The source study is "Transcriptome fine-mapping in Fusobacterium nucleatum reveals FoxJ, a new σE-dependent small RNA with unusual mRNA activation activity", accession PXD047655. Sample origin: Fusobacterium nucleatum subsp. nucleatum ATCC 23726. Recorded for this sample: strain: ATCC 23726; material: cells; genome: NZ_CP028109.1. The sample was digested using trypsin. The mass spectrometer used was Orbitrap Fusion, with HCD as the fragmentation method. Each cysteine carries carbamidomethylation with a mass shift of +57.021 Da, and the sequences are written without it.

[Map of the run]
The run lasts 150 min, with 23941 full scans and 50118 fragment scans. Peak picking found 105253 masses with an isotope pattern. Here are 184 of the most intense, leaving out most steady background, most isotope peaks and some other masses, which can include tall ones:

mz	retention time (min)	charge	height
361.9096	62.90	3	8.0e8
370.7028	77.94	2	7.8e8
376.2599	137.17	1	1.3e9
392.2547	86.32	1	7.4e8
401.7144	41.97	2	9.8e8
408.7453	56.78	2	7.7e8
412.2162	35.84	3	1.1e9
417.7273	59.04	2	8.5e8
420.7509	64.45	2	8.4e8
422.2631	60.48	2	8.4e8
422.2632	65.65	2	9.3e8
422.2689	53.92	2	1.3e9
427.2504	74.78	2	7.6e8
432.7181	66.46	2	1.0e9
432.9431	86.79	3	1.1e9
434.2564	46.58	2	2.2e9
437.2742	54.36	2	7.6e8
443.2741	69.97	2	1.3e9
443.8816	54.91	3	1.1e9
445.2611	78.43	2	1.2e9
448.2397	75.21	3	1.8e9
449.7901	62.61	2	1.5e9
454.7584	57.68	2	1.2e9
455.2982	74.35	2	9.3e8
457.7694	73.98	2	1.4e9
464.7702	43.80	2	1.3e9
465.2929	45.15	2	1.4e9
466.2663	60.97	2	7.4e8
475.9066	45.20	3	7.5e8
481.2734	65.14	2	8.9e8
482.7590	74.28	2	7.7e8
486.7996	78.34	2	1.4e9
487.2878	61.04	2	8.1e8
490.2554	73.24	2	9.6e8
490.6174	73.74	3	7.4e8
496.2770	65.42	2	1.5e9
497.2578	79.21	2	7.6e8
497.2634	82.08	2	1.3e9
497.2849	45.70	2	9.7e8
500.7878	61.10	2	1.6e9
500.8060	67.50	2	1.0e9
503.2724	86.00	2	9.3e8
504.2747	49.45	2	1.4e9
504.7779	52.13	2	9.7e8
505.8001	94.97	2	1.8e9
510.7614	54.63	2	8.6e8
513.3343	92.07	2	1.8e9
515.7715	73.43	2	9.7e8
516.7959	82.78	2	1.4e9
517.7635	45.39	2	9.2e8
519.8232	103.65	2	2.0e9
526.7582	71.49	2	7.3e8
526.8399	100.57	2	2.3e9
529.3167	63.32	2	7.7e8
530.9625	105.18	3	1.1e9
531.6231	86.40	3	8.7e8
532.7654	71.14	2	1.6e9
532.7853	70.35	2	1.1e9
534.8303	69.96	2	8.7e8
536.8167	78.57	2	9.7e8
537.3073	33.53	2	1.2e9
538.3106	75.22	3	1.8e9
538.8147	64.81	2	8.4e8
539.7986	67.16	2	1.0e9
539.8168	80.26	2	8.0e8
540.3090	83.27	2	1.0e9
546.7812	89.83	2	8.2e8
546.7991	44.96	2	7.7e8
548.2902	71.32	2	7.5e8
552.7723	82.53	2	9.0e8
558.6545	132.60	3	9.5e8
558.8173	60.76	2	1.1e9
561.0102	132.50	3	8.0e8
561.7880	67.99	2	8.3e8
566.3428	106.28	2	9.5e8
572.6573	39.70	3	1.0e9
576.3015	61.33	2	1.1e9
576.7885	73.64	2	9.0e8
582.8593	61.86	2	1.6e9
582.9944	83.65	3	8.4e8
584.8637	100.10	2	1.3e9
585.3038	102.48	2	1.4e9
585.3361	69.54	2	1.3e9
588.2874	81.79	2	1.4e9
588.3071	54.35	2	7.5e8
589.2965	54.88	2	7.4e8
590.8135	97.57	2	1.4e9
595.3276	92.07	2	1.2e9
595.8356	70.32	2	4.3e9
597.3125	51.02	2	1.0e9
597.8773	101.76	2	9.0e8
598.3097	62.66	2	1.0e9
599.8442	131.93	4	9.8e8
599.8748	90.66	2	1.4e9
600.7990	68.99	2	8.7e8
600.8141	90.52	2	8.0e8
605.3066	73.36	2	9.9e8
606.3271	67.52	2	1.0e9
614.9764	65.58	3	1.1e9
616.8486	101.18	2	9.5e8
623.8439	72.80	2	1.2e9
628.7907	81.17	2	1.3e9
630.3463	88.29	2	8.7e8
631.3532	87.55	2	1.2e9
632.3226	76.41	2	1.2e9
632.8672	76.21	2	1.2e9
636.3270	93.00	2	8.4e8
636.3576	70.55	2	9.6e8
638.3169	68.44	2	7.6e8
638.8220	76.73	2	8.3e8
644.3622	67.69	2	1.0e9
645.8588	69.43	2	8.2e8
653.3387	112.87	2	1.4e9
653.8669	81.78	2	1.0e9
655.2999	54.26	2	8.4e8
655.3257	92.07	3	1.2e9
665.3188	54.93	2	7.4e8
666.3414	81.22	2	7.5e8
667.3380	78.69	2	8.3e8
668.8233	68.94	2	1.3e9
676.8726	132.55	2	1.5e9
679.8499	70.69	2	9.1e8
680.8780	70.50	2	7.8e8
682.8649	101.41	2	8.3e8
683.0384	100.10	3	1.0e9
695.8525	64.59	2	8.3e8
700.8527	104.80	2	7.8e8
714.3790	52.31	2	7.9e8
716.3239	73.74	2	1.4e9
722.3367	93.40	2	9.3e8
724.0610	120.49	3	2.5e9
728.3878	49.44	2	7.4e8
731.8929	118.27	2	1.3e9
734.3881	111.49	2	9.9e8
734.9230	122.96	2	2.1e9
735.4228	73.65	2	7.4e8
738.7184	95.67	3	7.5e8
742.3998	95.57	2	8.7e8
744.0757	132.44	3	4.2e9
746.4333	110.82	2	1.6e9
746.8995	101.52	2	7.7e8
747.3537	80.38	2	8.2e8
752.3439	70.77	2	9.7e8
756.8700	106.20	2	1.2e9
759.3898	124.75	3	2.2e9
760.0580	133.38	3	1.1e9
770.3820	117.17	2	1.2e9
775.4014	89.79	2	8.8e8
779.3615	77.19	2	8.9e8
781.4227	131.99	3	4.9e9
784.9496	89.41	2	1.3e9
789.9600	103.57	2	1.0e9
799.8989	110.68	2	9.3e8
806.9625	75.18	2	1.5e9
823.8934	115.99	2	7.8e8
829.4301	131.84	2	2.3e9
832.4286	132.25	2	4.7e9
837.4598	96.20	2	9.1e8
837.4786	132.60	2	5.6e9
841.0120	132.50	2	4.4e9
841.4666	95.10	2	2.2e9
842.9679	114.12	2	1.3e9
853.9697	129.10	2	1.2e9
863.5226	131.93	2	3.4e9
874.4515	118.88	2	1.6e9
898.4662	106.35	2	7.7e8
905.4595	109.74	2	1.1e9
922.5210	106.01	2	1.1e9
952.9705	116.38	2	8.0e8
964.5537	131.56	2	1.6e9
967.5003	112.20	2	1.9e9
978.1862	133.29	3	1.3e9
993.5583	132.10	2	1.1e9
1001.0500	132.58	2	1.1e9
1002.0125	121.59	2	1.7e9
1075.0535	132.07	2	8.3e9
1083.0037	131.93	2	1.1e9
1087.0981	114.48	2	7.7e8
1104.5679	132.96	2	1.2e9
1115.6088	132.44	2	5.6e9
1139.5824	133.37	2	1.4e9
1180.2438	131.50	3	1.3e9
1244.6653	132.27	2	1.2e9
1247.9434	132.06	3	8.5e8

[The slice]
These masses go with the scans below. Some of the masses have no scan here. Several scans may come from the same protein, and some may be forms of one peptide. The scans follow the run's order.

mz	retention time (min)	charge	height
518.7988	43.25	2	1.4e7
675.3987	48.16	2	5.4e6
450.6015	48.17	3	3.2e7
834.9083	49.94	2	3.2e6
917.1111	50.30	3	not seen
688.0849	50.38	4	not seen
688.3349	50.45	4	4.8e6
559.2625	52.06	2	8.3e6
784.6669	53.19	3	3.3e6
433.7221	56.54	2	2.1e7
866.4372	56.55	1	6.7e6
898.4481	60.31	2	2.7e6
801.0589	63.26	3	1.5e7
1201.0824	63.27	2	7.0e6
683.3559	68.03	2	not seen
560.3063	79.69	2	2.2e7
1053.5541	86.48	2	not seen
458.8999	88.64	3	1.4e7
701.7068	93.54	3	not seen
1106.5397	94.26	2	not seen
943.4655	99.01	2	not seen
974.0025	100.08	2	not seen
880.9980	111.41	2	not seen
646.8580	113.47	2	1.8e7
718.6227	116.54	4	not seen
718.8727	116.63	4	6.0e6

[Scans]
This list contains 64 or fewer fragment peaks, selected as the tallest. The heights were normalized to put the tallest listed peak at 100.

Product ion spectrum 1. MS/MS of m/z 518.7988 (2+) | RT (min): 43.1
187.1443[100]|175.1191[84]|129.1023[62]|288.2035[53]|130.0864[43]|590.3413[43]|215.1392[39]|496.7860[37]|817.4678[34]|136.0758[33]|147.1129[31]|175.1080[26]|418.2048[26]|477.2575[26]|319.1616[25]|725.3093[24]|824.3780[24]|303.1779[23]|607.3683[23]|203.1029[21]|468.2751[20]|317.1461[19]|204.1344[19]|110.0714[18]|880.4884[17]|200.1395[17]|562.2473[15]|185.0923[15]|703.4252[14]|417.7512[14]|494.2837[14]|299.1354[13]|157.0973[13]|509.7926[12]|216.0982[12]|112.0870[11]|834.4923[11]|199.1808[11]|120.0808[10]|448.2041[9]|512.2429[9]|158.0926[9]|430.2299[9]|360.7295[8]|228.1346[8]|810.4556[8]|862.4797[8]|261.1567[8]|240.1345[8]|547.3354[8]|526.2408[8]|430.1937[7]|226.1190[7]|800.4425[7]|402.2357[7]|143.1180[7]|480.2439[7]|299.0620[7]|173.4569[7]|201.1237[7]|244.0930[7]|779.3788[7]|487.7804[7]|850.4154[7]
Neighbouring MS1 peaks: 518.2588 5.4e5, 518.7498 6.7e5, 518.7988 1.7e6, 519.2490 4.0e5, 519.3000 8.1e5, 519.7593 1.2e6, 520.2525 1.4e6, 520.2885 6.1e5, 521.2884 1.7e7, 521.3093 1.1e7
Annotation:
175.1191  y1
494.2837  y3
607.3683  y4
360.7295  y5(2+)
834.4923  y6
417.7512  y6(2+)
468.2751  y7(2+)
203.1029  b2
317.1461  b3
430.2299  b4
862.4797  b7
158.0926  y1-NH3
477.2575  y3-NH3
590.3413  y4-NH3
703.4252  y5-NH3
817.4678  y6-NH3
185.0923  b2-H2O
299.1354  b3-H2O
175.1080  a2
402.2357  a4
509.7926  precursor-H2O(2+)
112.0870  imm R-NH3
136.0758  imm Y
Peptide matches:
#1 TTNIIYRR, probability 99%
Source protein: Autotransporter domain-containing protein (HMPREF0397_1414, D5RDX9)

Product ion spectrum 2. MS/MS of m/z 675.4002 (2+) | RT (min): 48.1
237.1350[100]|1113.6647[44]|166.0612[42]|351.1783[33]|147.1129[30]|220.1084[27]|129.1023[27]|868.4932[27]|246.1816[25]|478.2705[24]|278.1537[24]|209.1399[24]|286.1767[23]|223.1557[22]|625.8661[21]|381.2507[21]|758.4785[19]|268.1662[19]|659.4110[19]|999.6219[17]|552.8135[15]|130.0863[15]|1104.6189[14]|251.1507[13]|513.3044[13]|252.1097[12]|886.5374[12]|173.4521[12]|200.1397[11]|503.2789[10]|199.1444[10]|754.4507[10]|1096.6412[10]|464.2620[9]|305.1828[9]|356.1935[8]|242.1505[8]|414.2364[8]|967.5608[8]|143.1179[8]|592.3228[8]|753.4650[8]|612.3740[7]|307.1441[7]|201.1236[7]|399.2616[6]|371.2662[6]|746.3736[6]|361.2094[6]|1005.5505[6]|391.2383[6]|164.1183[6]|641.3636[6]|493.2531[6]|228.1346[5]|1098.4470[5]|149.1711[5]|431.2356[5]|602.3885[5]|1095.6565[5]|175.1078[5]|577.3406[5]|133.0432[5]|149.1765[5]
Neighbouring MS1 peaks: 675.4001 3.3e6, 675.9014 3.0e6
Annotation:
147.1129  y1
246.1816  y2
361.2094  y3
251.1507  b2
1104.6189  b10
552.8135  b10(2+)
129.1023  y1-H2O
130.0863  y1-NH3
223.1557  a2
Peptide matches:
#1 IHNLQVGKVDVK, probability 90%
Source protein: a variant or close relative of Autotransporter domain-containing protein (HMPREF0397_1414, D5RDX9)

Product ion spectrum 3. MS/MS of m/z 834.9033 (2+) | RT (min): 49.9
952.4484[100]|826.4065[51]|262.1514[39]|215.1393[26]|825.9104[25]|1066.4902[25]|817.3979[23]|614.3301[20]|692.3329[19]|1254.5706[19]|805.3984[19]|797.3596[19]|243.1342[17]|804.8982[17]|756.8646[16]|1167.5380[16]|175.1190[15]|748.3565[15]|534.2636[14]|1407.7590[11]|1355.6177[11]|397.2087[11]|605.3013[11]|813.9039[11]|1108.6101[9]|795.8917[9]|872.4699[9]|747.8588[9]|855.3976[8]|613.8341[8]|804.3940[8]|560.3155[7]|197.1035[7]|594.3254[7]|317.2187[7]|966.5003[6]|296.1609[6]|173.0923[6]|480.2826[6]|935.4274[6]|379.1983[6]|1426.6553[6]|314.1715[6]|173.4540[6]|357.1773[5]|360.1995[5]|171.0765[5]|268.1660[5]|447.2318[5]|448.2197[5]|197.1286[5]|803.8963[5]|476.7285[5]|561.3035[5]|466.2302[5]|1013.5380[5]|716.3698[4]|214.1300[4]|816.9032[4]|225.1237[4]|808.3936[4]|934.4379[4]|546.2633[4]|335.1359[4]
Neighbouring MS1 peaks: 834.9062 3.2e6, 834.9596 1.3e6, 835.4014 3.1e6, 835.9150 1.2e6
Annotation:
175.1190  y1
360.1995  y3
447.2318  y4
534.2636  y5
605.3013  y6
692.3329  y7
855.3976  y8
952.4484  y9
476.7285  y9(2+)
1066.4902  y10
1167.5380  y11
1254.5706  y12
1355.6177  y13
1426.6553  y14
243.1342  b2
314.1715  b3
934.4379  y9-H2O
935.4274  y9-NH3
225.1237  b2-H2O
296.1609  b3-H2O
397.2087  b4-H2O
215.1393  a2
173.0923  int AT
Peptide matches:
#1 ELATSTNPYSASSNAR, probability 90%
Source protein: Autotransporter domain-containing protein (HMPREF0397_1414, D5RDX9)

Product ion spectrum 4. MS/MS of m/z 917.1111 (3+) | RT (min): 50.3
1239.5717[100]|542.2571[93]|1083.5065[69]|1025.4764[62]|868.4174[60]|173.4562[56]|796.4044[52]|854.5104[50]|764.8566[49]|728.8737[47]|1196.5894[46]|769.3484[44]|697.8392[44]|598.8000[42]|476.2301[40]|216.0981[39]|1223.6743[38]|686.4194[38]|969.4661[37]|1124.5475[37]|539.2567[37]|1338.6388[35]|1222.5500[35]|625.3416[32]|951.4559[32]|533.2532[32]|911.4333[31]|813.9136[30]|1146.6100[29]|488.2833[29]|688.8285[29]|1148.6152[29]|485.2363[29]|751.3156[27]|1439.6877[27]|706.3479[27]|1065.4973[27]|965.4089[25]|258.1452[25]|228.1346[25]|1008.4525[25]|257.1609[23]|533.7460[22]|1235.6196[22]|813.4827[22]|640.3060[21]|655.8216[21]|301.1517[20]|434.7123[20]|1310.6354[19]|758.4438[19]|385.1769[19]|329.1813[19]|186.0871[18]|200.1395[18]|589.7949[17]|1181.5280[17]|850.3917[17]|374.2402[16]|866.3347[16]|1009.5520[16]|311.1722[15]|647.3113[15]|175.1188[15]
Annotation:
374.2402  y3
488.2833  y4
625.3416  y5
796.4044  y7
911.4333  y8
1025.4764  y9
1124.5475  y10
1239.5717  y11
1338.6388  y12
1439.6877  y13
301.1517  b3
539.2567  b5
640.3060  b6
769.3484  b7
385.1769  b7(2+)
868.4174  b8
434.7123  b8(2+)
969.4661  b9
485.2363  b9(2+)
1083.5065  b10
542.2571  b10(2+)
1196.5894  b11
598.8000  b11(2+)
1310.6354  b12
655.8216  b12(2+)
706.3479  b13(2+)
257.1609  y2-H2O
258.1452  y2-NH3
1008.4525  y9-NH3
1222.5500  y11-NH3
951.4559  b9-H2O
476.2301  b9-H2O(2+)
1065.4973  b10-H2O
533.2532  b10-H2O(2+)
533.7460  b10-NH3(2+)
589.7949  b11-H2O(2+)
647.3113  b12-NH3(2+)
200.1395  int NL-CO
216.0981  int TN
228.1346  int NL
311.1722  int TNL-H2O
329.1813  int TNL
Peptide matches:
#1 KGDTHTEVTNLNTVDVNDGNHNVQK, probability 99%
Source protein: Autotransporter domain-containing protein (HMPREF0397_1414, D5RDX9)

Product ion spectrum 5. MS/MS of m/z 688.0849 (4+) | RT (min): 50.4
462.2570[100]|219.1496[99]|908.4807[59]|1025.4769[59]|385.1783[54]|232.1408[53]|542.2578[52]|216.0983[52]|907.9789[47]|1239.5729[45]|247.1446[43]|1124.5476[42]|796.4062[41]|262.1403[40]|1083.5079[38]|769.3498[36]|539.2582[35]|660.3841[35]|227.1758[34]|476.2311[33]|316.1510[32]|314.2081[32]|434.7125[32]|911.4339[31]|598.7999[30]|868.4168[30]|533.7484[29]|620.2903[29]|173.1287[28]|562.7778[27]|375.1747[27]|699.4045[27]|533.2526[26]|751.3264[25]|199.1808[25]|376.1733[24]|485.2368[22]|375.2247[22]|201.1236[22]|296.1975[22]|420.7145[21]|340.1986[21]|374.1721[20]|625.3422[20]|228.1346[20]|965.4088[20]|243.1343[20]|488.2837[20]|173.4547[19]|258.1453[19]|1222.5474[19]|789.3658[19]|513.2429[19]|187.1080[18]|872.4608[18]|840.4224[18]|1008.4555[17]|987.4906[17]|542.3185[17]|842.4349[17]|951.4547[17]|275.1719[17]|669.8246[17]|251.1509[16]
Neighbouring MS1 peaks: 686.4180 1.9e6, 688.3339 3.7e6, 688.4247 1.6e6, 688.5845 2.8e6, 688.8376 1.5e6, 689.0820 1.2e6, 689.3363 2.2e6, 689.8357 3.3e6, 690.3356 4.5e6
The same neutral mass as scan 4, at another charge and at about the same time. The peaks in common include scan 4's b11(2+), y4, y5, y7, y8, y9, y10 and y11.
Annotation:
275.1719  y2
488.2837  y4
625.3422  y5
796.4062  y7
911.4339  y8
1025.4769  y9
513.2429  y9(2+)
1124.5476  y10
562.7778  y10(2+)
1239.5729  y11
620.2903  y11(2+)
669.8246  y12(2+)
539.2582  b5
769.3498  b7
385.1783  b7(2+)
868.4168  b8
434.7125  b8(2+)
485.2368  b9(2+)
1083.5079  b10
542.2578  b10(2+)
598.7999  b11(2+)
258.1453  y2-NH3
1008.4555  y9-NH3
1222.5474  y11-NH3
376.1733  b7-H2O(2+)
951.4547  b9-H2O
476.2311  b9-H2O(2+)
533.2526  b10-H2O(2+)
533.7484  b10-NH3(2+)
840.4224  a8
173.1287  int VT-CO
201.1236  int VT
216.0983  int TN
228.1346  int NL
316.1510  int TVD
Peptide matches:
#1 KGDTHTEVTNLNTVDVNDGNHNVQK, probability 99%
Source protein: Autotransporter domain-containing protein (HMPREF0397_1414, D5RDX9)

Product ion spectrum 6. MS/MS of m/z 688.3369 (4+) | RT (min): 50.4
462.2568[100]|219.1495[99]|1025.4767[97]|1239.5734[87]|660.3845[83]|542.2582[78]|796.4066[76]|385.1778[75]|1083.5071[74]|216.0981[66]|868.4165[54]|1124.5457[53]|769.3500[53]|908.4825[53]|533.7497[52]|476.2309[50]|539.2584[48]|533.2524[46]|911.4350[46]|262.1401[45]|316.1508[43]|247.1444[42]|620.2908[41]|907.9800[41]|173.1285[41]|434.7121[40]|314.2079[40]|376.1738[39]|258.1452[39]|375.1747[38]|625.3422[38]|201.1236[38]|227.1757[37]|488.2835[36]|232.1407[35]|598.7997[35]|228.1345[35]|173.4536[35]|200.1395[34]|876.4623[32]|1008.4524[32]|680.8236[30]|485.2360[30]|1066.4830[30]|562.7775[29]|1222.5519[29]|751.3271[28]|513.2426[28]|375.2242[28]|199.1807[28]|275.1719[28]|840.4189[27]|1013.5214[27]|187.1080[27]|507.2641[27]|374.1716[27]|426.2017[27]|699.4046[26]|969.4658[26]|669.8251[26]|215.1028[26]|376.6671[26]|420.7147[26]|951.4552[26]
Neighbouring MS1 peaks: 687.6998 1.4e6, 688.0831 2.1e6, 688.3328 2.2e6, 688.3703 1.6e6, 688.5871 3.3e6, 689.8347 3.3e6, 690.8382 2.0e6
Annotation:
275.1719  y2
488.2835  y4
625.3422  y5
796.4066  y7
911.4350  y8
1025.4767  y9
513.2426  y9(2+)
1124.5457  y10
562.7775  y10(2+)
1239.5734  y11
620.2908  y11(2+)
669.8251  y12(2+)
539.2584  b5
769.3500  b7
385.1778  b7(2+)
868.4165  b8
434.7121  b8(2+)
969.4658  b9
485.2360  b9(2+)
1083.5071  b10
542.2582  b10(2+)
598.7997  b11(2+)
258.1452  y2-NH3
1008.4524  y9-NH3
1222.5519  y11-NH3
376.1738  b7-H2O(2+)
376.6671  b7-NH3(2+)
426.2017  b8-NH3(2+)
951.4552  b9-H2O
476.2309  b9-H2O(2+)
1066.4830  b10-NH3
533.2524  b10-H2O(2+)
533.7497  b10-NH3(2+)
840.4189  a8
173.1285  int VT-CO
187.1080  int VD-CO
200.1395  int NL-CO
201.1236  int VT
215.1028  int VD
216.0981  int TN
228.1345  int NL
316.1508  int TVD
Peptide matches:
#1 KGDTHTEVTNLNTVDVNDGNHNVQK as its M+1 isotope, probability 98%
Source protein: Autotransporter domain-containing protein (HMPREF0397_1414, D5RDX9)

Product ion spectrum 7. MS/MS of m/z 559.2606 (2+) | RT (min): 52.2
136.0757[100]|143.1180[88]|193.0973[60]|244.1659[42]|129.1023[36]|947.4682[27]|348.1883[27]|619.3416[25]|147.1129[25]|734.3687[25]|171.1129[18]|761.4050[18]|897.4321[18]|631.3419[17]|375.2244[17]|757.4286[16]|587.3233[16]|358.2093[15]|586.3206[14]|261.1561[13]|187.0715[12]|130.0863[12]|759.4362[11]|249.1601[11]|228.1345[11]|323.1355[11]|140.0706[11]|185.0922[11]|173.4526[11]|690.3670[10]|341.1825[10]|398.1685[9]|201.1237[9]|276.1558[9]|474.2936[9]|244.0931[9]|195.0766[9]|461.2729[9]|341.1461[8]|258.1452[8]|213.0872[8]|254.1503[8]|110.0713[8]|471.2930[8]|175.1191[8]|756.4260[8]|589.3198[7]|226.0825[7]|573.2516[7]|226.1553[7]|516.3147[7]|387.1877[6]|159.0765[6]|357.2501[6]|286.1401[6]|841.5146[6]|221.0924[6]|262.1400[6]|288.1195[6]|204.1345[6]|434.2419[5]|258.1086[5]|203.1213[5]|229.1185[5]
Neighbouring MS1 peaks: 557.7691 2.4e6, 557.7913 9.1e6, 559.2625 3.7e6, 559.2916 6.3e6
Annotation:
147.1129  y1
204.1345  y2
261.1561  y3
348.1883  y4
461.2729  y5
619.3416  y7
734.3687  y8
897.4321  y9
221.0924  b2
129.1023  y1-H2O
130.0863  y1-NH3
193.0973  a2
258.1452  int LSG
387.1877  int DGTL
136.0757  imm Y
Peptide matches:
#1 GYYDGTLSGGK, probability 99%
Source protein: Autotransporter domain-containing protein (HMPREF0397_1414, D5RDX9)
Likely co-fragmented peptide: GIGEATDVVEK, 2+, precursor 559.29. Ions: b2 171.1129, b3 228.1345, y2 276.1558, y3 375.2244, y4 474.2936, y5 589.3198, y6 690.3670, y7 761.4050, y9 947.4682

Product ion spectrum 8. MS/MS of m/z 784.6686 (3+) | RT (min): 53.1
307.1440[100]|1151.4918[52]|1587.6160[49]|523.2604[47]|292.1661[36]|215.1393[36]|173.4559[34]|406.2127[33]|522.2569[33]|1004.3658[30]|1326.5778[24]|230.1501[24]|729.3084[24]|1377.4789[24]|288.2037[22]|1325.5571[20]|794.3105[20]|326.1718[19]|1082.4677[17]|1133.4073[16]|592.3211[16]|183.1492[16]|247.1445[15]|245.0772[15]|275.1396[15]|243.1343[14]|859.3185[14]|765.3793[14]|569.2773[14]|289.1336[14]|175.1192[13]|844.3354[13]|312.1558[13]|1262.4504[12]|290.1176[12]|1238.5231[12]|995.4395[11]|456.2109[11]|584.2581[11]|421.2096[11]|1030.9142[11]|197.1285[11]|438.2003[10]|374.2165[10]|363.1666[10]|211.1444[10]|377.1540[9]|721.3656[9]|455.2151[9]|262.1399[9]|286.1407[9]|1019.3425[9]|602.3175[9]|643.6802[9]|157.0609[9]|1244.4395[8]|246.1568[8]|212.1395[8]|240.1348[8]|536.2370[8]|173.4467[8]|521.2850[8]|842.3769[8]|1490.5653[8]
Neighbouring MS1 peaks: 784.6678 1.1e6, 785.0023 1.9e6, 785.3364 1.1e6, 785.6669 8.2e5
Annotation:
307.1440  y2
406.2127  y3
569.2773  y4
729.3084  y5
844.3354  y6
1004.3658  y7
1133.4073  y8
1262.4504  y9
1377.4789  y10
1490.5653  y11
1587.6160  y12
794.3105  y12(2+)
1030.9142  y16(2+)
292.1661  b2
421.2096  b3
536.2370  b4
765.3793  b6
289.1336  y2-H2O
290.1176  y2-NH3
1244.4395  y9-H2O
275.1396  b2-NH3
183.1492  int PL-CO
211.1444  int PL
212.1395  int TK-H2O
230.1501  int TK
245.0772  int ED
326.1718  int PLD
455.2151  int PLDE
584.2581  int PLDEE
Peptide matches:
#1 YKEDTKPLDEECDCYVCK, probability 99%
Source protein: Queuine tRNA-ribosyltransferase (tgt, Q8RDN0)

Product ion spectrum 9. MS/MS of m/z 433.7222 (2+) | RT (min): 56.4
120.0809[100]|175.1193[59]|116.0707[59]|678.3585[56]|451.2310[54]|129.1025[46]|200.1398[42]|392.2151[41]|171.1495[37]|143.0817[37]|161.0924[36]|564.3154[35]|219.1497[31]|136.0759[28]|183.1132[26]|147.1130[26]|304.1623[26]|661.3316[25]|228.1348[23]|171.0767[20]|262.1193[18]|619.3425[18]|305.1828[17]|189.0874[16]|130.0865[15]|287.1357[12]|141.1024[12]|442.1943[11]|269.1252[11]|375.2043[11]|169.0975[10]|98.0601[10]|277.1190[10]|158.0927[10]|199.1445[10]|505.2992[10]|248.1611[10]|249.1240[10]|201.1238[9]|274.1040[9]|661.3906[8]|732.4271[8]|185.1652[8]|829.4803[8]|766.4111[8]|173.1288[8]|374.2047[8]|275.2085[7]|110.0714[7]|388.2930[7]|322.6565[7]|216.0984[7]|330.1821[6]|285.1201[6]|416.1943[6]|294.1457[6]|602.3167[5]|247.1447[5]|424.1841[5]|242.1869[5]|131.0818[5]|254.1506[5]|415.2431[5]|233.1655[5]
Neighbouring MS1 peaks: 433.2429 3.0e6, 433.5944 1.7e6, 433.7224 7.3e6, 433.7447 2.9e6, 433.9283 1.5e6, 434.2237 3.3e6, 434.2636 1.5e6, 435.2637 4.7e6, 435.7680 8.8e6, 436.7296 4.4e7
Annotation:
175.1193  y1
304.1623  y2
451.2310  y3
564.3154  y4
678.3585  y5
189.0874  b2
158.0927  y1-NH3
287.1357  y2-NH3
661.3316  y5-NH3
171.0767  b2-H2O
285.1201  b3-H2O
161.0924  a2
375.2043  int NLF
120.0809  imm F
Peptide matches:
#1 STNLFER, probability 99%
Source protein: Autotransporter domain-containing protein (HMPREF0397_1414, D5RDX9)
Likely co-fragmented peptide: VFNISGTK, 2+, precursor 433.24. Ions: y1 147.1130, b2 247.1447, y2 248.1611, y3 305.1828, y4 392.2151, y5 505.2992, y6 619.3425, y7 766.4111

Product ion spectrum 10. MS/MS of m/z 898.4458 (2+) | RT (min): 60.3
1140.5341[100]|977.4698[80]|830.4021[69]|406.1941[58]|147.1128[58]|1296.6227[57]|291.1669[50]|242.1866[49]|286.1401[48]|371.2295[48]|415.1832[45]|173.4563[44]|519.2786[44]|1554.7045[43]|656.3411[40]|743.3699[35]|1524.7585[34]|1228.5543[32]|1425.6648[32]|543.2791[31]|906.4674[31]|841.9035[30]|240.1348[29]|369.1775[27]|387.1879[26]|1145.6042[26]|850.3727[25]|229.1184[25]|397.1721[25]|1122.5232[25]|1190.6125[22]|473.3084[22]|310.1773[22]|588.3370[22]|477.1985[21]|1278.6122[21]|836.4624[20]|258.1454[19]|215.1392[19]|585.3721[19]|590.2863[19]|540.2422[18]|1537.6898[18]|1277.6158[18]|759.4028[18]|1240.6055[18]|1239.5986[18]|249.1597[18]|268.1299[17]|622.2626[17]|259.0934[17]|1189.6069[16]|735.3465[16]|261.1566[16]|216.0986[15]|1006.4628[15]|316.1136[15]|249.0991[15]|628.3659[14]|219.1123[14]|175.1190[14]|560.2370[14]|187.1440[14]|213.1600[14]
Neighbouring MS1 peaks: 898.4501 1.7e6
Annotation:
147.1128  y1
291.1669  y3
406.1941  y4
519.2786  y5
656.3411  y6
743.3699  y7
830.4021  y8
977.4698  y9
1140.5341  y10
1239.5986  y11
1296.6227  y12
1425.6648  y13
1554.7045  y14
841.9035  y15(2+)
242.1866  b2
371.2295  b3
1277.6158  b11
1122.5232  y10-H2O
1278.6122  y12-H2O
1537.6898  y14-NH3
229.1184  int ID
240.1348  int KE-H2O
258.1454  int KE
259.0934  int EE
268.1299  int EGV-H2O
286.1401  int EGV
316.1136  int EEG
369.1775  int KEE-H2O
387.1879  int KEE
415.1832  int EEGV
1240.6055  y11 isotope
Peptide matches:
#1 IKEEGVYFSSHIDGSK, probability 99%
Source protein: Queuine tRNA-ribosyltransferase (tgt, Q8RDN0)

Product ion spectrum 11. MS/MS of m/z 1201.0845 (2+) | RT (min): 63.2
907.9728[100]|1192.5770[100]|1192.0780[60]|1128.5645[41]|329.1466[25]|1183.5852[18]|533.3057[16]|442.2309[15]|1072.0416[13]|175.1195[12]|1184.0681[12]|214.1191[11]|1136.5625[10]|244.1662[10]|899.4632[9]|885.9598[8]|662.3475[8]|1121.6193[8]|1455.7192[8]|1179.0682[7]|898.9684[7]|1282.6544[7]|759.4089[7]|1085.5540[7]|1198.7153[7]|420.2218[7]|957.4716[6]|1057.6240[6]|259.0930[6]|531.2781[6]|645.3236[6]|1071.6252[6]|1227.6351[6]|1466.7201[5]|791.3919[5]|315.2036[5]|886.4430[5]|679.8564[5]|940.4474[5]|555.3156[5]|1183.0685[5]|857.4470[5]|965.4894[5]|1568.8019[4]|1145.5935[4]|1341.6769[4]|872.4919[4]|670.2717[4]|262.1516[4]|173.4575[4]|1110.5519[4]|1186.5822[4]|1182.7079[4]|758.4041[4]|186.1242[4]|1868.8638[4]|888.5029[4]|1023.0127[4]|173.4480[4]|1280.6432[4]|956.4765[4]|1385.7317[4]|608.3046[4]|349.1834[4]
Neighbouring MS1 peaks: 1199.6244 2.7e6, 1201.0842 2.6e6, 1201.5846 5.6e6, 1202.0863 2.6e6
Annotation:
175.1195  y1
262.1516  y2
349.1834  y3
420.2218  y4
533.3057  y5
662.3475  y6
791.3919  y7
1145.5935  y10
679.8564  y12(2+)
857.4470  y15(2+)
907.9728  y16(2+)
965.4894  y17(2+)
1072.0416  y19(2+)
1136.5625  y20(2+)
259.0930  b2
1868.8638  b16
645.3236  y6-NH3
1128.5645  y10-NH3
1227.6351  y11-NH3
1341.6769  y12-NH3
1455.7192  y13-NH3
1568.8019  y14-NH3
898.9684  y16-H2O(2+)
899.4632  y16-NH3(2+)
956.4765  y17-H2O(2+)
670.2717  b6-H2O
1192.0780  precursor-H2O(2+)
1192.5770  precursor-NH3(2+)
186.1242  int VN-CO
214.1191  int VN
329.1466  int VND
Peptide matches:
#1 EEVNDTQLNNVPTREEIASSR, probability 99%
Source protein: Autotransporter domain-containing protein (HMPREF0397_1414, D5RDX9)

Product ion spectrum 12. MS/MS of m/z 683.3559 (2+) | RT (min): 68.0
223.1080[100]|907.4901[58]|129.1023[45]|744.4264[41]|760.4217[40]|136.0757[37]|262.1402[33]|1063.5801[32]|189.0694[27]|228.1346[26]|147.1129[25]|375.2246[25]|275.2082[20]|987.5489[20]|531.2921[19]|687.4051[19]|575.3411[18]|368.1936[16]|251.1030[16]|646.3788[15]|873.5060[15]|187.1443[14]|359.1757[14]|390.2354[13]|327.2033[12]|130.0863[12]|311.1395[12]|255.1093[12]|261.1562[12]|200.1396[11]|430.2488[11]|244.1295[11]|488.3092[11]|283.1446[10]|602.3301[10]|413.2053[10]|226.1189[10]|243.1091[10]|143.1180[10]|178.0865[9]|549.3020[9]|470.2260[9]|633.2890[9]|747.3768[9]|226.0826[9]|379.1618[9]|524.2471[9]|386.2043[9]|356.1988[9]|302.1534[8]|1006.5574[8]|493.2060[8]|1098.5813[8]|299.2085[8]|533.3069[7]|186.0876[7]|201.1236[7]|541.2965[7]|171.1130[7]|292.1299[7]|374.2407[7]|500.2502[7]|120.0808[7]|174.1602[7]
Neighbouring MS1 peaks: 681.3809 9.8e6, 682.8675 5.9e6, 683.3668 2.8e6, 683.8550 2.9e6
Annotation:
147.1129  y1
262.1402  y2
375.2246  y3
488.3092  y4
575.3411  y5
646.3788  y6
760.4217  y7
873.5060  y8
987.5489  y9
251.1030  b2
379.1618  b3
493.2060  b4
129.1023  y1-H2O
130.0863  y1-NH3
244.1295  y2-H2O
1098.5813  y10-NH3
549.3020  y10-H2O(2+)
223.1080  a2
386.2043  int INAS
136.0757  imm Y
Peptide matches:
#1 SYQNINASIIDK, probability 99%
Source protein: Methyltransferase domain protein (HMPREF0397_1776, D5REZ1)
Likely co-fragmented peptide: MGIGVYGPSLDKK, 2+, precursor 682.87. Ions: b2 189.0694, y2 275.2082, b3 302.1534, b4 359.1757, y3 390.2354, y6 687.4051, y7 744.4264, y8 907.4901, y9 1006.5574, y10 1063.5801

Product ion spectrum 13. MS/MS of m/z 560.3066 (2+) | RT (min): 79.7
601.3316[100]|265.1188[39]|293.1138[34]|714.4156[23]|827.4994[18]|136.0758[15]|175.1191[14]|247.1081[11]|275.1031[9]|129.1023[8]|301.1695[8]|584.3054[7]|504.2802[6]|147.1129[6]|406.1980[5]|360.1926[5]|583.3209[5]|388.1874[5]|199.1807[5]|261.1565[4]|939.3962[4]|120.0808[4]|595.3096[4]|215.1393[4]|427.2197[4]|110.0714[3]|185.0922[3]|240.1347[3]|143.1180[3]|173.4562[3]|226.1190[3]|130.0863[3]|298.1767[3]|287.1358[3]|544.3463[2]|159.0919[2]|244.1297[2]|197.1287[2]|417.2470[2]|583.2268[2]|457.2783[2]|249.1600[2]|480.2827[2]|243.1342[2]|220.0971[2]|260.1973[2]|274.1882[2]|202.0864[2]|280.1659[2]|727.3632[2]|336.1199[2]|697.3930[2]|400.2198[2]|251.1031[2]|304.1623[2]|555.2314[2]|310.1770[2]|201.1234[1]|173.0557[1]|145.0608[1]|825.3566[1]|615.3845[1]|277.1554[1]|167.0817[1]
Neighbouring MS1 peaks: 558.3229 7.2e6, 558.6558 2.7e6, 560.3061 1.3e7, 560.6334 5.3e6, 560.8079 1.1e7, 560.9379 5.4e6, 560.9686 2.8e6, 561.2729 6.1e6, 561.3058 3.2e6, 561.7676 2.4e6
Annotation:
175.1191  y1
304.1623  y2
417.2470  y3
504.2802  y4
601.3316  y5
301.1695  y5(2+)
714.4156  y6
827.4994  y7
293.1138  b2
406.1980  b3
287.1358  y2-NH3
400.2198  y3-NH3
244.1297  y4-NH3(2+)
583.3209  y5-H2O
584.3054  y5-NH3
697.3930  y6-NH3
275.1031  b2-H2O
388.1874  b3-H2O
265.1188  a2
167.0817  int PS-H2O
185.0922  int PS
201.1234  int SI
215.1393  int IE-CO
243.1342  int IE
249.1600  int YI-CO
277.1554  int YI
280.1659  int IPS-H2O
298.1767  int IPS
427.2197  int PSIE
136.0758  imm Y
Peptide matches:
#1 EYIIPSIER, probability 99%
Source protein: Queuine tRNA-ribosyltransferase (tgt, Q8RDN0)

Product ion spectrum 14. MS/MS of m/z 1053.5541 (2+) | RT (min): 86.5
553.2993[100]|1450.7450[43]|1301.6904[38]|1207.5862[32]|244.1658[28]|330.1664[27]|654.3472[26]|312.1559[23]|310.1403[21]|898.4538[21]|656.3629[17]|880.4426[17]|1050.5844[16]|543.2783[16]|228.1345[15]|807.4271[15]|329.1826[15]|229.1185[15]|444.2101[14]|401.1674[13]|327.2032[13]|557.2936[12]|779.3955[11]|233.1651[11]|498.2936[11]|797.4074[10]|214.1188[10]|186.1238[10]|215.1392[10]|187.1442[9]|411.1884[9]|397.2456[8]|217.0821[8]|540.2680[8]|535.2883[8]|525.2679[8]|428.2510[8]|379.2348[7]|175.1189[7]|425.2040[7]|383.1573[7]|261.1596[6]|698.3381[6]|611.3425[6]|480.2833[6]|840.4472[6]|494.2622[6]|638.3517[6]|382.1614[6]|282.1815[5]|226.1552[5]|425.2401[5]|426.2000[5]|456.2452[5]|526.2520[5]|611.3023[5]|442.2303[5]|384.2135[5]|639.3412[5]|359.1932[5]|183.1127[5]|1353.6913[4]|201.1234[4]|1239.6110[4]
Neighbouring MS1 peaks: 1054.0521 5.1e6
Annotation:
244.1658  y2
359.1932  y3
456.2452  y4
553.2993  y5
654.3472  y6
1050.5844  y10
1450.7450  y14
229.1185  b2
330.1664  b3
557.2936  b5
656.3629  b6
840.4472  b8
1353.6913  b13
226.1552  y2-H2O
535.2883  y5-H2O
312.1559  b3-H2O
425.2401  b4-H2O
540.2680  b5-NH3
638.3517  b6-H2O
639.3412  b6-NH3
201.1234  a2
186.1238  int NV-CO
187.1442  int TL-CO
214.1188  int NV
215.1392  int TL
217.0821  int DT
228.1345  int LN
310.1403  int PPD
327.2032  int LNV
329.1826  int TLN
397.2456  int PLSV
401.1674  int PSSE
411.1884  int TPPD
428.2510  int TLNV
444.2101  int DTLN
498.2936  int PLSVT
611.3023  int PSSEPL
Peptide matches:
#1 LDTLNVPSSEPLSVTPPDPK, probability 99%
Source protein: Autotransporter domain-containing protein (HMPREF0397_1414, D5RDX9)

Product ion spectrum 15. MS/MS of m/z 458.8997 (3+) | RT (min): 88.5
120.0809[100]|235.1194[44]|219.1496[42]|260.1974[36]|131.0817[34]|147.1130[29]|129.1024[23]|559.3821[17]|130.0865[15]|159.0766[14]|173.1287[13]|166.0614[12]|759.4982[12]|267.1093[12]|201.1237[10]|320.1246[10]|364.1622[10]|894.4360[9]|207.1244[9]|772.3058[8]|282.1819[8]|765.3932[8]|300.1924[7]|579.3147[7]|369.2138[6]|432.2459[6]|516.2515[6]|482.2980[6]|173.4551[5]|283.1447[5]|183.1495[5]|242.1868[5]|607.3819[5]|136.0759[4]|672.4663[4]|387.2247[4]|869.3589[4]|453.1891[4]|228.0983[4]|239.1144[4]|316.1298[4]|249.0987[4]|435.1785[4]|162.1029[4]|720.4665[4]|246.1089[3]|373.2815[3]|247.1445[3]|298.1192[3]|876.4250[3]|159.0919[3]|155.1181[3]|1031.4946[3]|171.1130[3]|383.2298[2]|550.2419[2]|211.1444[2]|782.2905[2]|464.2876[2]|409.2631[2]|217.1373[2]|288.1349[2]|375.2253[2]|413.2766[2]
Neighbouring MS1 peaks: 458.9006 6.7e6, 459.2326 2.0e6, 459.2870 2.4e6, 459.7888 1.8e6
Annotation:
147.1130  y1
260.1974  y2
375.2253  y3
432.2459  y4
579.3147  y5
765.3932  y6
894.4360  y7
1031.4946  y8
516.2515  y8(2+)
247.1445  b2
129.1024  y1-H2O
130.0865  y1-NH3
242.1868  y2-H2O
876.4250  y7-H2O
219.1496  a2
207.1244  int PH-CO
235.1194  int PH
239.1144  int HE-CO
249.0987  int HE-H2O
267.1093  int HE
288.1349  int EW-CO
298.1192  int EW-H2O
316.1298  int EW
320.1246  int FGD
364.1622  int PHE
435.1785  int HEW-H2O
453.1891  int HEW
550.2419  int PHEW
120.0809  imm F
159.0919  imm W
Peptide matches:
#1 FVPHEWFGDLK, probability 99%
Source protein: Methyltransferase domain protein (HMPREF0397_1776, D5REZ1)
Likely co-fragmented peptide: SASIVSLLK, 2+, precursor 459.29. Ions: b2 159.0766, b3 246.1089, y3 373.2815, y5 559.3821, y6 672.4663, y7 759.4982

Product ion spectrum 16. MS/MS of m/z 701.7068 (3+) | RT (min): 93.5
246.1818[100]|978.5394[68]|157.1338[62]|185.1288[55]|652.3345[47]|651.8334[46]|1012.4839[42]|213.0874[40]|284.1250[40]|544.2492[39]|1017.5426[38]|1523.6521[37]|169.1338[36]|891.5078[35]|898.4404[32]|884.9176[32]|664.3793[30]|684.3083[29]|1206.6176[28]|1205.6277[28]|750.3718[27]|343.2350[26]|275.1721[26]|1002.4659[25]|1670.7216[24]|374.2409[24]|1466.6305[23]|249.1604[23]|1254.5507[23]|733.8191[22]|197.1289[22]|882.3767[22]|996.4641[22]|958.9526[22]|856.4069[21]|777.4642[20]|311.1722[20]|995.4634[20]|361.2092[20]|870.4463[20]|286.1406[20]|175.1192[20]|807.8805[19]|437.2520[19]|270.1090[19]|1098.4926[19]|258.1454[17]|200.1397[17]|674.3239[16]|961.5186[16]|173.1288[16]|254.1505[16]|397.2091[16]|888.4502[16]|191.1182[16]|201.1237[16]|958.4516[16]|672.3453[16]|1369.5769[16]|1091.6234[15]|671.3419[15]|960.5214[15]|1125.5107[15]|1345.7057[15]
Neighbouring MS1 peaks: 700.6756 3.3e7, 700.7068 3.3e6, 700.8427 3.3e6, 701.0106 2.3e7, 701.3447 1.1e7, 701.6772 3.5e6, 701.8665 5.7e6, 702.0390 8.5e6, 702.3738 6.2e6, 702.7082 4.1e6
Annotation:
175.1192  y1
437.2520  y3
664.3793  y5
777.4642  y6
891.5078  y7
978.5394  y8
1091.6234  y9
544.2492  b5
898.4404  b9
1012.4839  b10
960.5214  y8-H2O
961.5186  y8-NH3
684.3083  b7-H2O
995.4634  b10-NH3
870.4463  a9
311.1722  int PVN
996.4641  b10-NH3 isotope
Peptide matches:
#1 RGNTN[Deamidated]GTPVNLSNLNIYVR, probability 85%
#2 RGN[Deamidated]TNGTPVNLSNLNIYVR, probability 10%
Same sequence; the site is what is uncertain.
Source protein: Autotransporter domain-containing protein (HMPREF0397_1414, D5RDX9)

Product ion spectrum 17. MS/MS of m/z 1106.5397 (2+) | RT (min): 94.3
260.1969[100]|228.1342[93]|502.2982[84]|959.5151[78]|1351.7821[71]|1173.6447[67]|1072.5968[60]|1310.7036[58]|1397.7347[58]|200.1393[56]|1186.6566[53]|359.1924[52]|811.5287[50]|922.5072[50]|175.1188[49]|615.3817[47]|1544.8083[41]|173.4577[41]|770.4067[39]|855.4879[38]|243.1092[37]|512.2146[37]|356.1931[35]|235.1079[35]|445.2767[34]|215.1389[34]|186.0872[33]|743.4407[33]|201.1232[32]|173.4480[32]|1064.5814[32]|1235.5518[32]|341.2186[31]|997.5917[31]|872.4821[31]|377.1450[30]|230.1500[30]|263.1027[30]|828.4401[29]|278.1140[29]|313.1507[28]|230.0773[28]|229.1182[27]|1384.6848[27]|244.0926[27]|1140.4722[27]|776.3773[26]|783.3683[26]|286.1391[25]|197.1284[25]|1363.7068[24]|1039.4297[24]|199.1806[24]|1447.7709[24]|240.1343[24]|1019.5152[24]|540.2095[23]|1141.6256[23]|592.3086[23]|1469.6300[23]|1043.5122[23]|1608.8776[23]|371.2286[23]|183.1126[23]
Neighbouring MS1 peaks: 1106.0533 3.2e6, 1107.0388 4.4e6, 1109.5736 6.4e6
Annotation:
260.1969  y2
445.2767  y4
502.2982  y5
615.3817  y6
743.4407  y7
872.4821  y8
959.5151  y9
1072.5968  y10
1173.6447  y11
1310.7036  y12
1397.7347  y13
1544.8083  y14
263.1027  b2
377.1450  b4
540.2095  b5
1039.4297  b9
1140.4722  b10
1469.6300  b13
371.2286  y3-NH3
1235.5518  b11-H2O
235.1079  a2
512.2146  a5
228.1342  int LGG
230.0773  int DGG
243.1092  int GGQ
278.1140  int GGY
356.1931  int QLGG
Peptide matches:
#1 FDGGYQFSHTLSEQLGGQLK, probability 99%
Source protein: Methyltransferase domain protein (HMPREF0397_1776, D5REZ1)

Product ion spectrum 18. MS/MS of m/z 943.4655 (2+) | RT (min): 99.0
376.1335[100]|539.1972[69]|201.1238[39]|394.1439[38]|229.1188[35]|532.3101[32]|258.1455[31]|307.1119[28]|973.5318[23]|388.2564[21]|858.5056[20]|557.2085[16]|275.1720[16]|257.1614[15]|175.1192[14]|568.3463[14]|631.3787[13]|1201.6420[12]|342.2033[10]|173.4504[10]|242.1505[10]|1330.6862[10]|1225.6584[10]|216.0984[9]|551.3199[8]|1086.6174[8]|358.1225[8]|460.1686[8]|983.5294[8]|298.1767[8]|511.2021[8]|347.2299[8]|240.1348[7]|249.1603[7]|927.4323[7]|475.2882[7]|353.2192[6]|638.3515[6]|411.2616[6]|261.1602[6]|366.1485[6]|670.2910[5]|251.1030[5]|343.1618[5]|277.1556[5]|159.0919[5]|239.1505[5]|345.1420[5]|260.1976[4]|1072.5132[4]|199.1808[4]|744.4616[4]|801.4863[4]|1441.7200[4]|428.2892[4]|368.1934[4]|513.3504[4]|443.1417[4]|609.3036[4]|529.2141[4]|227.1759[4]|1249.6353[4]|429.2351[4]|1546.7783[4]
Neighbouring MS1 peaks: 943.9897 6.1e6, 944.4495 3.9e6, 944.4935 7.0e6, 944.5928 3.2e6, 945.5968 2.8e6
Annotation: none
Peptide matches: no reliable match
Part of the spectrum fits: DLLSQEDIDGGLVGGASLK, 2+, precursor 943.99. Ions: b2 229.1188, y2 260.1976, b3 342.2033, y3 347.2299, b4 429.2351, y5 475.2882, y6 532.3101, y7 631.3787, y8 744.4616, y9 801.4863, y10 858.5056, y11 973.5318, y12 1086.6174, y13 1201.6420, y14 1330.6862

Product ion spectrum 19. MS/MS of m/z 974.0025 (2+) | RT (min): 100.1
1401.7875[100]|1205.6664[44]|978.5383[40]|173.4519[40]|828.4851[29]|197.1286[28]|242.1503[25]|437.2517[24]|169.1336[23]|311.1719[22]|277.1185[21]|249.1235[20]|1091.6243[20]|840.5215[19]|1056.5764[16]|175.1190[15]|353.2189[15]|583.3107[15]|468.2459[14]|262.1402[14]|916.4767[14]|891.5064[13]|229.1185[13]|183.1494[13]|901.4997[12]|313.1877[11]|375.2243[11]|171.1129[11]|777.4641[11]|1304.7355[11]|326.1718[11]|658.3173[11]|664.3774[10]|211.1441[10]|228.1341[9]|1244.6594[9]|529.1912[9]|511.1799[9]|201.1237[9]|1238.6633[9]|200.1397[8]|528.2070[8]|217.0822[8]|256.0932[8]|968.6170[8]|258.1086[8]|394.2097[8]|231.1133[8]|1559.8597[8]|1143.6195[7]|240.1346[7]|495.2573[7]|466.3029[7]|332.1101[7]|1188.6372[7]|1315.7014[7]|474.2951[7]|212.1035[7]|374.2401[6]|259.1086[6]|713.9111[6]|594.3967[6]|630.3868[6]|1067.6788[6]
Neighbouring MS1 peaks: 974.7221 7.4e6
Annotation:
175.1190  y1
437.2517  y3
664.3774  y5
777.4641  y6
891.5064  y7
978.5383  y8
1091.6243  y9
1205.6664  y10
1304.7355  y11
1401.7875  y12
1559.8597  y14
1188.6372  y10-NH3
256.0932  b3-H2O
528.2070  b6-H2O
529.1912  b6-NH3
311.1719  int PVN
Peptide matches:
#1 GN[Deamidated]TNGTPVNLSNLNIYVR, probability 50%
#2 GNTN[Deamidated]GTPVNLSNLNIYVR, probability 45%
Same sequence; the site is what is uncertain.
Source protein: Autotransporter domain-containing protein (HMPREF0397_1414, D5RDX9)

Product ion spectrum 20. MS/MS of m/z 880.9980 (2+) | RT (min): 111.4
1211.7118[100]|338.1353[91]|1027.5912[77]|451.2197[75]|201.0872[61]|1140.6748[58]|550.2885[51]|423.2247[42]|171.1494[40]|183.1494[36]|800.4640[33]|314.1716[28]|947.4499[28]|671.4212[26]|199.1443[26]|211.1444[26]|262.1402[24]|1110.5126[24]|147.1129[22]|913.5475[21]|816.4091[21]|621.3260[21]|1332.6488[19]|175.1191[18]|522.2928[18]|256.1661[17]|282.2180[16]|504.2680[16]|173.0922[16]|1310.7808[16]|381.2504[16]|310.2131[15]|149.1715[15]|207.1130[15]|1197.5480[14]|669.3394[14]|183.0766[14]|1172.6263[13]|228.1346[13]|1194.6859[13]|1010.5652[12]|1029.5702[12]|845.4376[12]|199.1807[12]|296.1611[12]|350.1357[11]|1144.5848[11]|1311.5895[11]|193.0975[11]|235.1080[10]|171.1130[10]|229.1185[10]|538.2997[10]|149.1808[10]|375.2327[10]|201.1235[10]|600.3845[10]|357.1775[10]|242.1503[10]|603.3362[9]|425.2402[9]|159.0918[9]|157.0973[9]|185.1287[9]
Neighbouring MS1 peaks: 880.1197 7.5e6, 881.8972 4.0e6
Annotation:
147.1129  y1
600.3845  y5
671.4212  y6
800.4640  y7
913.5475  y8
1027.5912  y9
1140.6748  y10
1211.7118  y11
1310.7808  y12
338.1353  b3
451.2197  b4
550.2885  b5
621.3260  b6
1010.5652  y9-NH3
1194.6859  y11-NH3
1144.5848  b11-NH3
423.2247  a4
522.2928  a5
171.1130  int VA
173.0922  int EA-CO
183.0766  int EA-H2O
183.1494  int PL-CO
185.1287  int AI
201.0872  int EA
201.1235  int SI
211.1444  int PL
228.1346  int IN
296.1611  int IEA-H2O
310.2131  int PLV
314.1716  int IEA
357.1775  int NIE
381.2504  int PLVA
Peptide matches:
#1 [Gln->pyro-Glu]-QEPLVAINIEASIRPK, probability 99%
Source protein: Autotransporter domain-containing protein (HMPREF0397_1414, D5RDX9)

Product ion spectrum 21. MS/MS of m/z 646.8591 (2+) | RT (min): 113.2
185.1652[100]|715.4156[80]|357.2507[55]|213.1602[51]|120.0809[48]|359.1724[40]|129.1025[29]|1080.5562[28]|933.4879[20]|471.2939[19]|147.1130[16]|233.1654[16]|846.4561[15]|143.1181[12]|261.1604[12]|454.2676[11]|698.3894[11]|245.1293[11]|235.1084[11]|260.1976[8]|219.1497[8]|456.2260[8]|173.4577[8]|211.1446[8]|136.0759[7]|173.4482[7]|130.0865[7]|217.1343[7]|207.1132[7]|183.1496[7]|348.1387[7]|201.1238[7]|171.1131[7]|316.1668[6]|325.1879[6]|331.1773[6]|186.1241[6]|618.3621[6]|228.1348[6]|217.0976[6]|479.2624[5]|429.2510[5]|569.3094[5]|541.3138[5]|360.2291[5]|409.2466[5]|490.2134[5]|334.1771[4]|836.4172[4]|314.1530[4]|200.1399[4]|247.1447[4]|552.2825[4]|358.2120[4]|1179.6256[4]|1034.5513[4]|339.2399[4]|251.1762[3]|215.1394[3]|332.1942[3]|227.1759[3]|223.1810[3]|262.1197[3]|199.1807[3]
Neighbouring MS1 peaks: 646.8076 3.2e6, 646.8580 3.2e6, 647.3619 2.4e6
Annotation:
147.1130  y1
260.1976  y2
357.2507  y3
471.2939  y4
618.3621  y5
715.4156  y6
358.2120  y6(2+)
846.4561  y7
933.4879  y8
1080.5562  y9
1179.6256  y10
213.1602  b2
360.2291  b3
129.1025  y1-H2O
130.0865  y1-NH3
339.2399  y3-H2O
454.2676  y4-NH3
698.3894  y6-NH3
429.2510  b4-H2O
185.1652  a2
183.1496  int PL-CO
207.1132  int FS-CO
211.1446  int PL
217.0976  int FS-H2O
217.1343  int PF-CO
219.1497  int VF-CO
235.1084  int FS
245.1293  int PF
247.1447  int VF
262.1197  int FN
316.1668  int VFS-H2O
325.1879  int NPL
334.1771  int VFS
359.1724  int PFN
456.2260  int PFNP
490.2134  int MPFN
569.3094  int PFNPL
120.0809  imm F
Peptide matches:
#1 IVFSMPFNPLK, probability 99%
Source protein: Methyltransferase domain protein (HMPREF0397_1776, D5REZ1)

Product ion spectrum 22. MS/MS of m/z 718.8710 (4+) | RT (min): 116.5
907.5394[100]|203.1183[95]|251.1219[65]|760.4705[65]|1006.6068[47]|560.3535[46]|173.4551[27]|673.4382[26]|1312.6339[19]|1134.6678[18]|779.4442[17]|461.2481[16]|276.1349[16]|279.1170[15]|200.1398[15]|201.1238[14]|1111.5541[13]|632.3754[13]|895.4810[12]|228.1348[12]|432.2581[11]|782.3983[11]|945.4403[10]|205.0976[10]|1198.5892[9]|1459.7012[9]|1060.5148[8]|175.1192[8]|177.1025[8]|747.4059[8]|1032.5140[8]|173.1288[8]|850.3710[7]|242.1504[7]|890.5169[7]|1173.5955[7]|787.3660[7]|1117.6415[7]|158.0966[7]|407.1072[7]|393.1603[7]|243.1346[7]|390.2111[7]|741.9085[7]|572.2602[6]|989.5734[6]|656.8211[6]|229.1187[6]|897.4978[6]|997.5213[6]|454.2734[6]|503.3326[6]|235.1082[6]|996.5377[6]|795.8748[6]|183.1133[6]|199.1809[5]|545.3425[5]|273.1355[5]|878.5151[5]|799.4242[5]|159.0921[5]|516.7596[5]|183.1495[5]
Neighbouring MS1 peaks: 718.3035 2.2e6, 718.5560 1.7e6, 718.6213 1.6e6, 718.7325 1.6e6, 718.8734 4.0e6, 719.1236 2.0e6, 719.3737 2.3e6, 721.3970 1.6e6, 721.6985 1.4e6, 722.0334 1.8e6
Annotation:
503.3326  y4
560.3535  y5
673.4382  y6
760.4705  y7
907.5394  y8
454.2734  y8(2+)
1006.6068  y9
1134.6678  y10
741.9085  y14(2+)
799.4242  y15(2+)
279.1170  b2
393.1603  b3
850.3710  b6
1060.5148  b8
1173.5955  b9
795.8748  b14(2+)
200.1398  y3-NH3(2+)
890.5169  y8-NH3
989.5734  y9-NH3
1117.6415  y10-NH3
787.3660  b14-NH3(2+)
251.1219  a2
1032.5140  a8
173.1288  int SL-CO
177.1025  int GF-CO
183.1133  int SL-H2O
201.1238  int SL
205.0976  int GF
228.1348  int QV
235.1082  int FS
276.1349  int FQ
572.2602  int NWDR
159.0921  imm W
Peptide matches:
#1 FMNWDRPILTDSGGFQVFSLGSLRK as its M+1 isotope, probability 99%
Source protein: Queuine tRNA-ribosyltransferase (tgt, Q8RDN0)

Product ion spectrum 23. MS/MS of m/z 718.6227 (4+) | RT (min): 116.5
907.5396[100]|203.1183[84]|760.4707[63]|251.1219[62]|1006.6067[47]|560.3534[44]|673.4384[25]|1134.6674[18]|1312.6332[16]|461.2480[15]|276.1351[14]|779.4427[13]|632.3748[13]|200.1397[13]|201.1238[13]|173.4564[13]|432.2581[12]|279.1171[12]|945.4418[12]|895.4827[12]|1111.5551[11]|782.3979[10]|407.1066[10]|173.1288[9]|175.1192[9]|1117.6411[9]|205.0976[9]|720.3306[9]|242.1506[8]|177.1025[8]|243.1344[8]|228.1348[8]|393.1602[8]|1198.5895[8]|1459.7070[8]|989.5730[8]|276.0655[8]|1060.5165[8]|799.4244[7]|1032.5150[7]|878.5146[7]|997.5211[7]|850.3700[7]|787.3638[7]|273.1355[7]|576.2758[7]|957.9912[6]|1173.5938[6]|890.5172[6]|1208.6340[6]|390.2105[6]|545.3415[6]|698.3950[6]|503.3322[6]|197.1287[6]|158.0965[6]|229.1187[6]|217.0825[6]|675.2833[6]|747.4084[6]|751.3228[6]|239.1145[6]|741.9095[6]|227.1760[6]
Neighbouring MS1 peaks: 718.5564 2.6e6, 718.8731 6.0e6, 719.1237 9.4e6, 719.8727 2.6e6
Annotation:
503.3322  y4
560.3534  y5
673.4384  y6
760.4707  y7
907.5396  y8
1006.6067  y9
1134.6674  y10
698.3950  y13(2+)
741.9095  y14(2+)
799.4244  y15(2+)
279.1171  b2
393.1602  b3
850.3700  b6
1060.5165  b8
1173.5938  b9
200.1397  y3-NH3(2+)
890.5172  y8-NH3
989.5730  y9-NH3
1117.6411  y10-NH3
787.3638  b14-NH3(2+)
251.1219  a2
1032.5150  a8
173.1288  int SL-CO
177.1025  int GF-CO
201.1238  int SL
205.0976  int GF
217.0825  int TD
227.1760  int IL
228.1348  int QV
276.1351  int FQ
Peptide matches:
#1 FMNWDRPILTDSGGFQVFSLGSLRK, probability 99%
Source protein: Queuine tRNA-ribosyltransferase (tgt, Q8RDN0)

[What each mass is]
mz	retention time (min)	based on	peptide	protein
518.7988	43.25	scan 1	TTNIIYRR	Autotransporter domain-containing protein (D5RDX9)
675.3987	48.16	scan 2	IHNLQVGKVDVK	a variant or close relative of Autotransporter domain-containing protein (D5RDX9)
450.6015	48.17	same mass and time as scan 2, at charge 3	IHNLQVGKVDVK	a variant or close relative of Autotransporter domain-containing protein (D5RDX9)
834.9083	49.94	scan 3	ELATSTNPYSASSNAR	Autotransporter domain-containing protein (D5RDX9)
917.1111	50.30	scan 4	KGDTHTEVTNLNTVDVNDGNHNVQK	Autotransporter domain-containing protein (D5RDX9)
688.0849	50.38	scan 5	KGDTHTEVTNLNTVDVNDGNHNVQK	Autotransporter domain-containing protein (D5RDX9)
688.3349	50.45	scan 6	KGDTHTEVTNLNTVDVNDGNHNVQK as its M+1 isotope	Autotransporter domain-containing protein (D5RDX9)
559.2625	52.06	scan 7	GYYDGTLSGGK	Autotransporter domain-containing protein (D5RDX9)
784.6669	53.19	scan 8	YKEDTKPLDEECDCYVCK	tgt
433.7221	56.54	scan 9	STNLFER	Autotransporter domain-containing protein (D5RDX9)
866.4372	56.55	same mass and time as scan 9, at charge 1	STNLFER	Autotransporter domain-containing protein (D5RDX9)
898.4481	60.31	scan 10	IKEEGVYFSSHIDGSK	tgt
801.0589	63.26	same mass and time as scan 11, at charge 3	EEVNDTQLNNVPTREEIASSR	Autotransporter domain-containing protein (D5RDX9)
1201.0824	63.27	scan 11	EEVNDTQLNNVPTREEIASSR	Autotransporter domain-containing protein (D5RDX9)
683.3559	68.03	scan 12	SYQNINASIIDK	Methyltransferase domain protein (D5REZ1)
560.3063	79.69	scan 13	EYIIPSIER	tgt
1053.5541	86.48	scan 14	LDTLNVPSSEPLSVTPPDPK	Autotransporter domain-containing protein (D5RDX9)
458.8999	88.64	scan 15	FVPHEWFGDLK	Methyltransferase domain protein (D5REZ1)
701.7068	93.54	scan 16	RGNTN[Deamidated]GTPVNLSNLNIYVR (site uncertain)	Autotransporter domain-containing protein (D5RDX9)
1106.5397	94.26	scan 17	FDGGYQFSHTLSEQLGGQLK	Methyltransferase domain protein (D5REZ1)
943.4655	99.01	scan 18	no label	-
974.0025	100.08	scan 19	GN[Deamidated]TNGTPVNLSNLNIYVR (site uncertain)	Autotransporter domain-containing protein (D5RDX9)
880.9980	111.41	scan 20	[Gln->pyro-Glu]-QEPLVAINIEASIRPK	Autotransporter domain-containing protein (D5RDX9)
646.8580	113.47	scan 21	IVFSMPFNPLK	Methyltransferase domain protein (D5REZ1)
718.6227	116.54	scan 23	FMNWDRPILTDSGGFQVFSLGSLRK	tgt
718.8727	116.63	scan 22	FMNWDRPILTDSGGFQVFSLGSLRK as its M+1 isotope	tgt

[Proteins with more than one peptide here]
- Scans 1, 2, 3, 4, 5, 6, 7, 9, 11, 14, 16, 19 and 20: 11 peptides of Autotransporter domain-containing protein (HMPREF0397_1414, D5RDX9) or of its close relatives.
- Scans 8, 10, 13, 22 and 23: 4 peptides of Queuine tRNA-ribosyltransferase (tgt, Q8RDN0). These scans cover residues 83-123, 157-165 and 296-313 of its 373 residues.
- Scans 12, 15, 17 and 21: 4 peptides of Methyltransferase domain protein (HMPREF0397_1776, D5REZ1). These scans cover residues 2-13, 48-58, 176-186 and 197-216 of its 249 residues.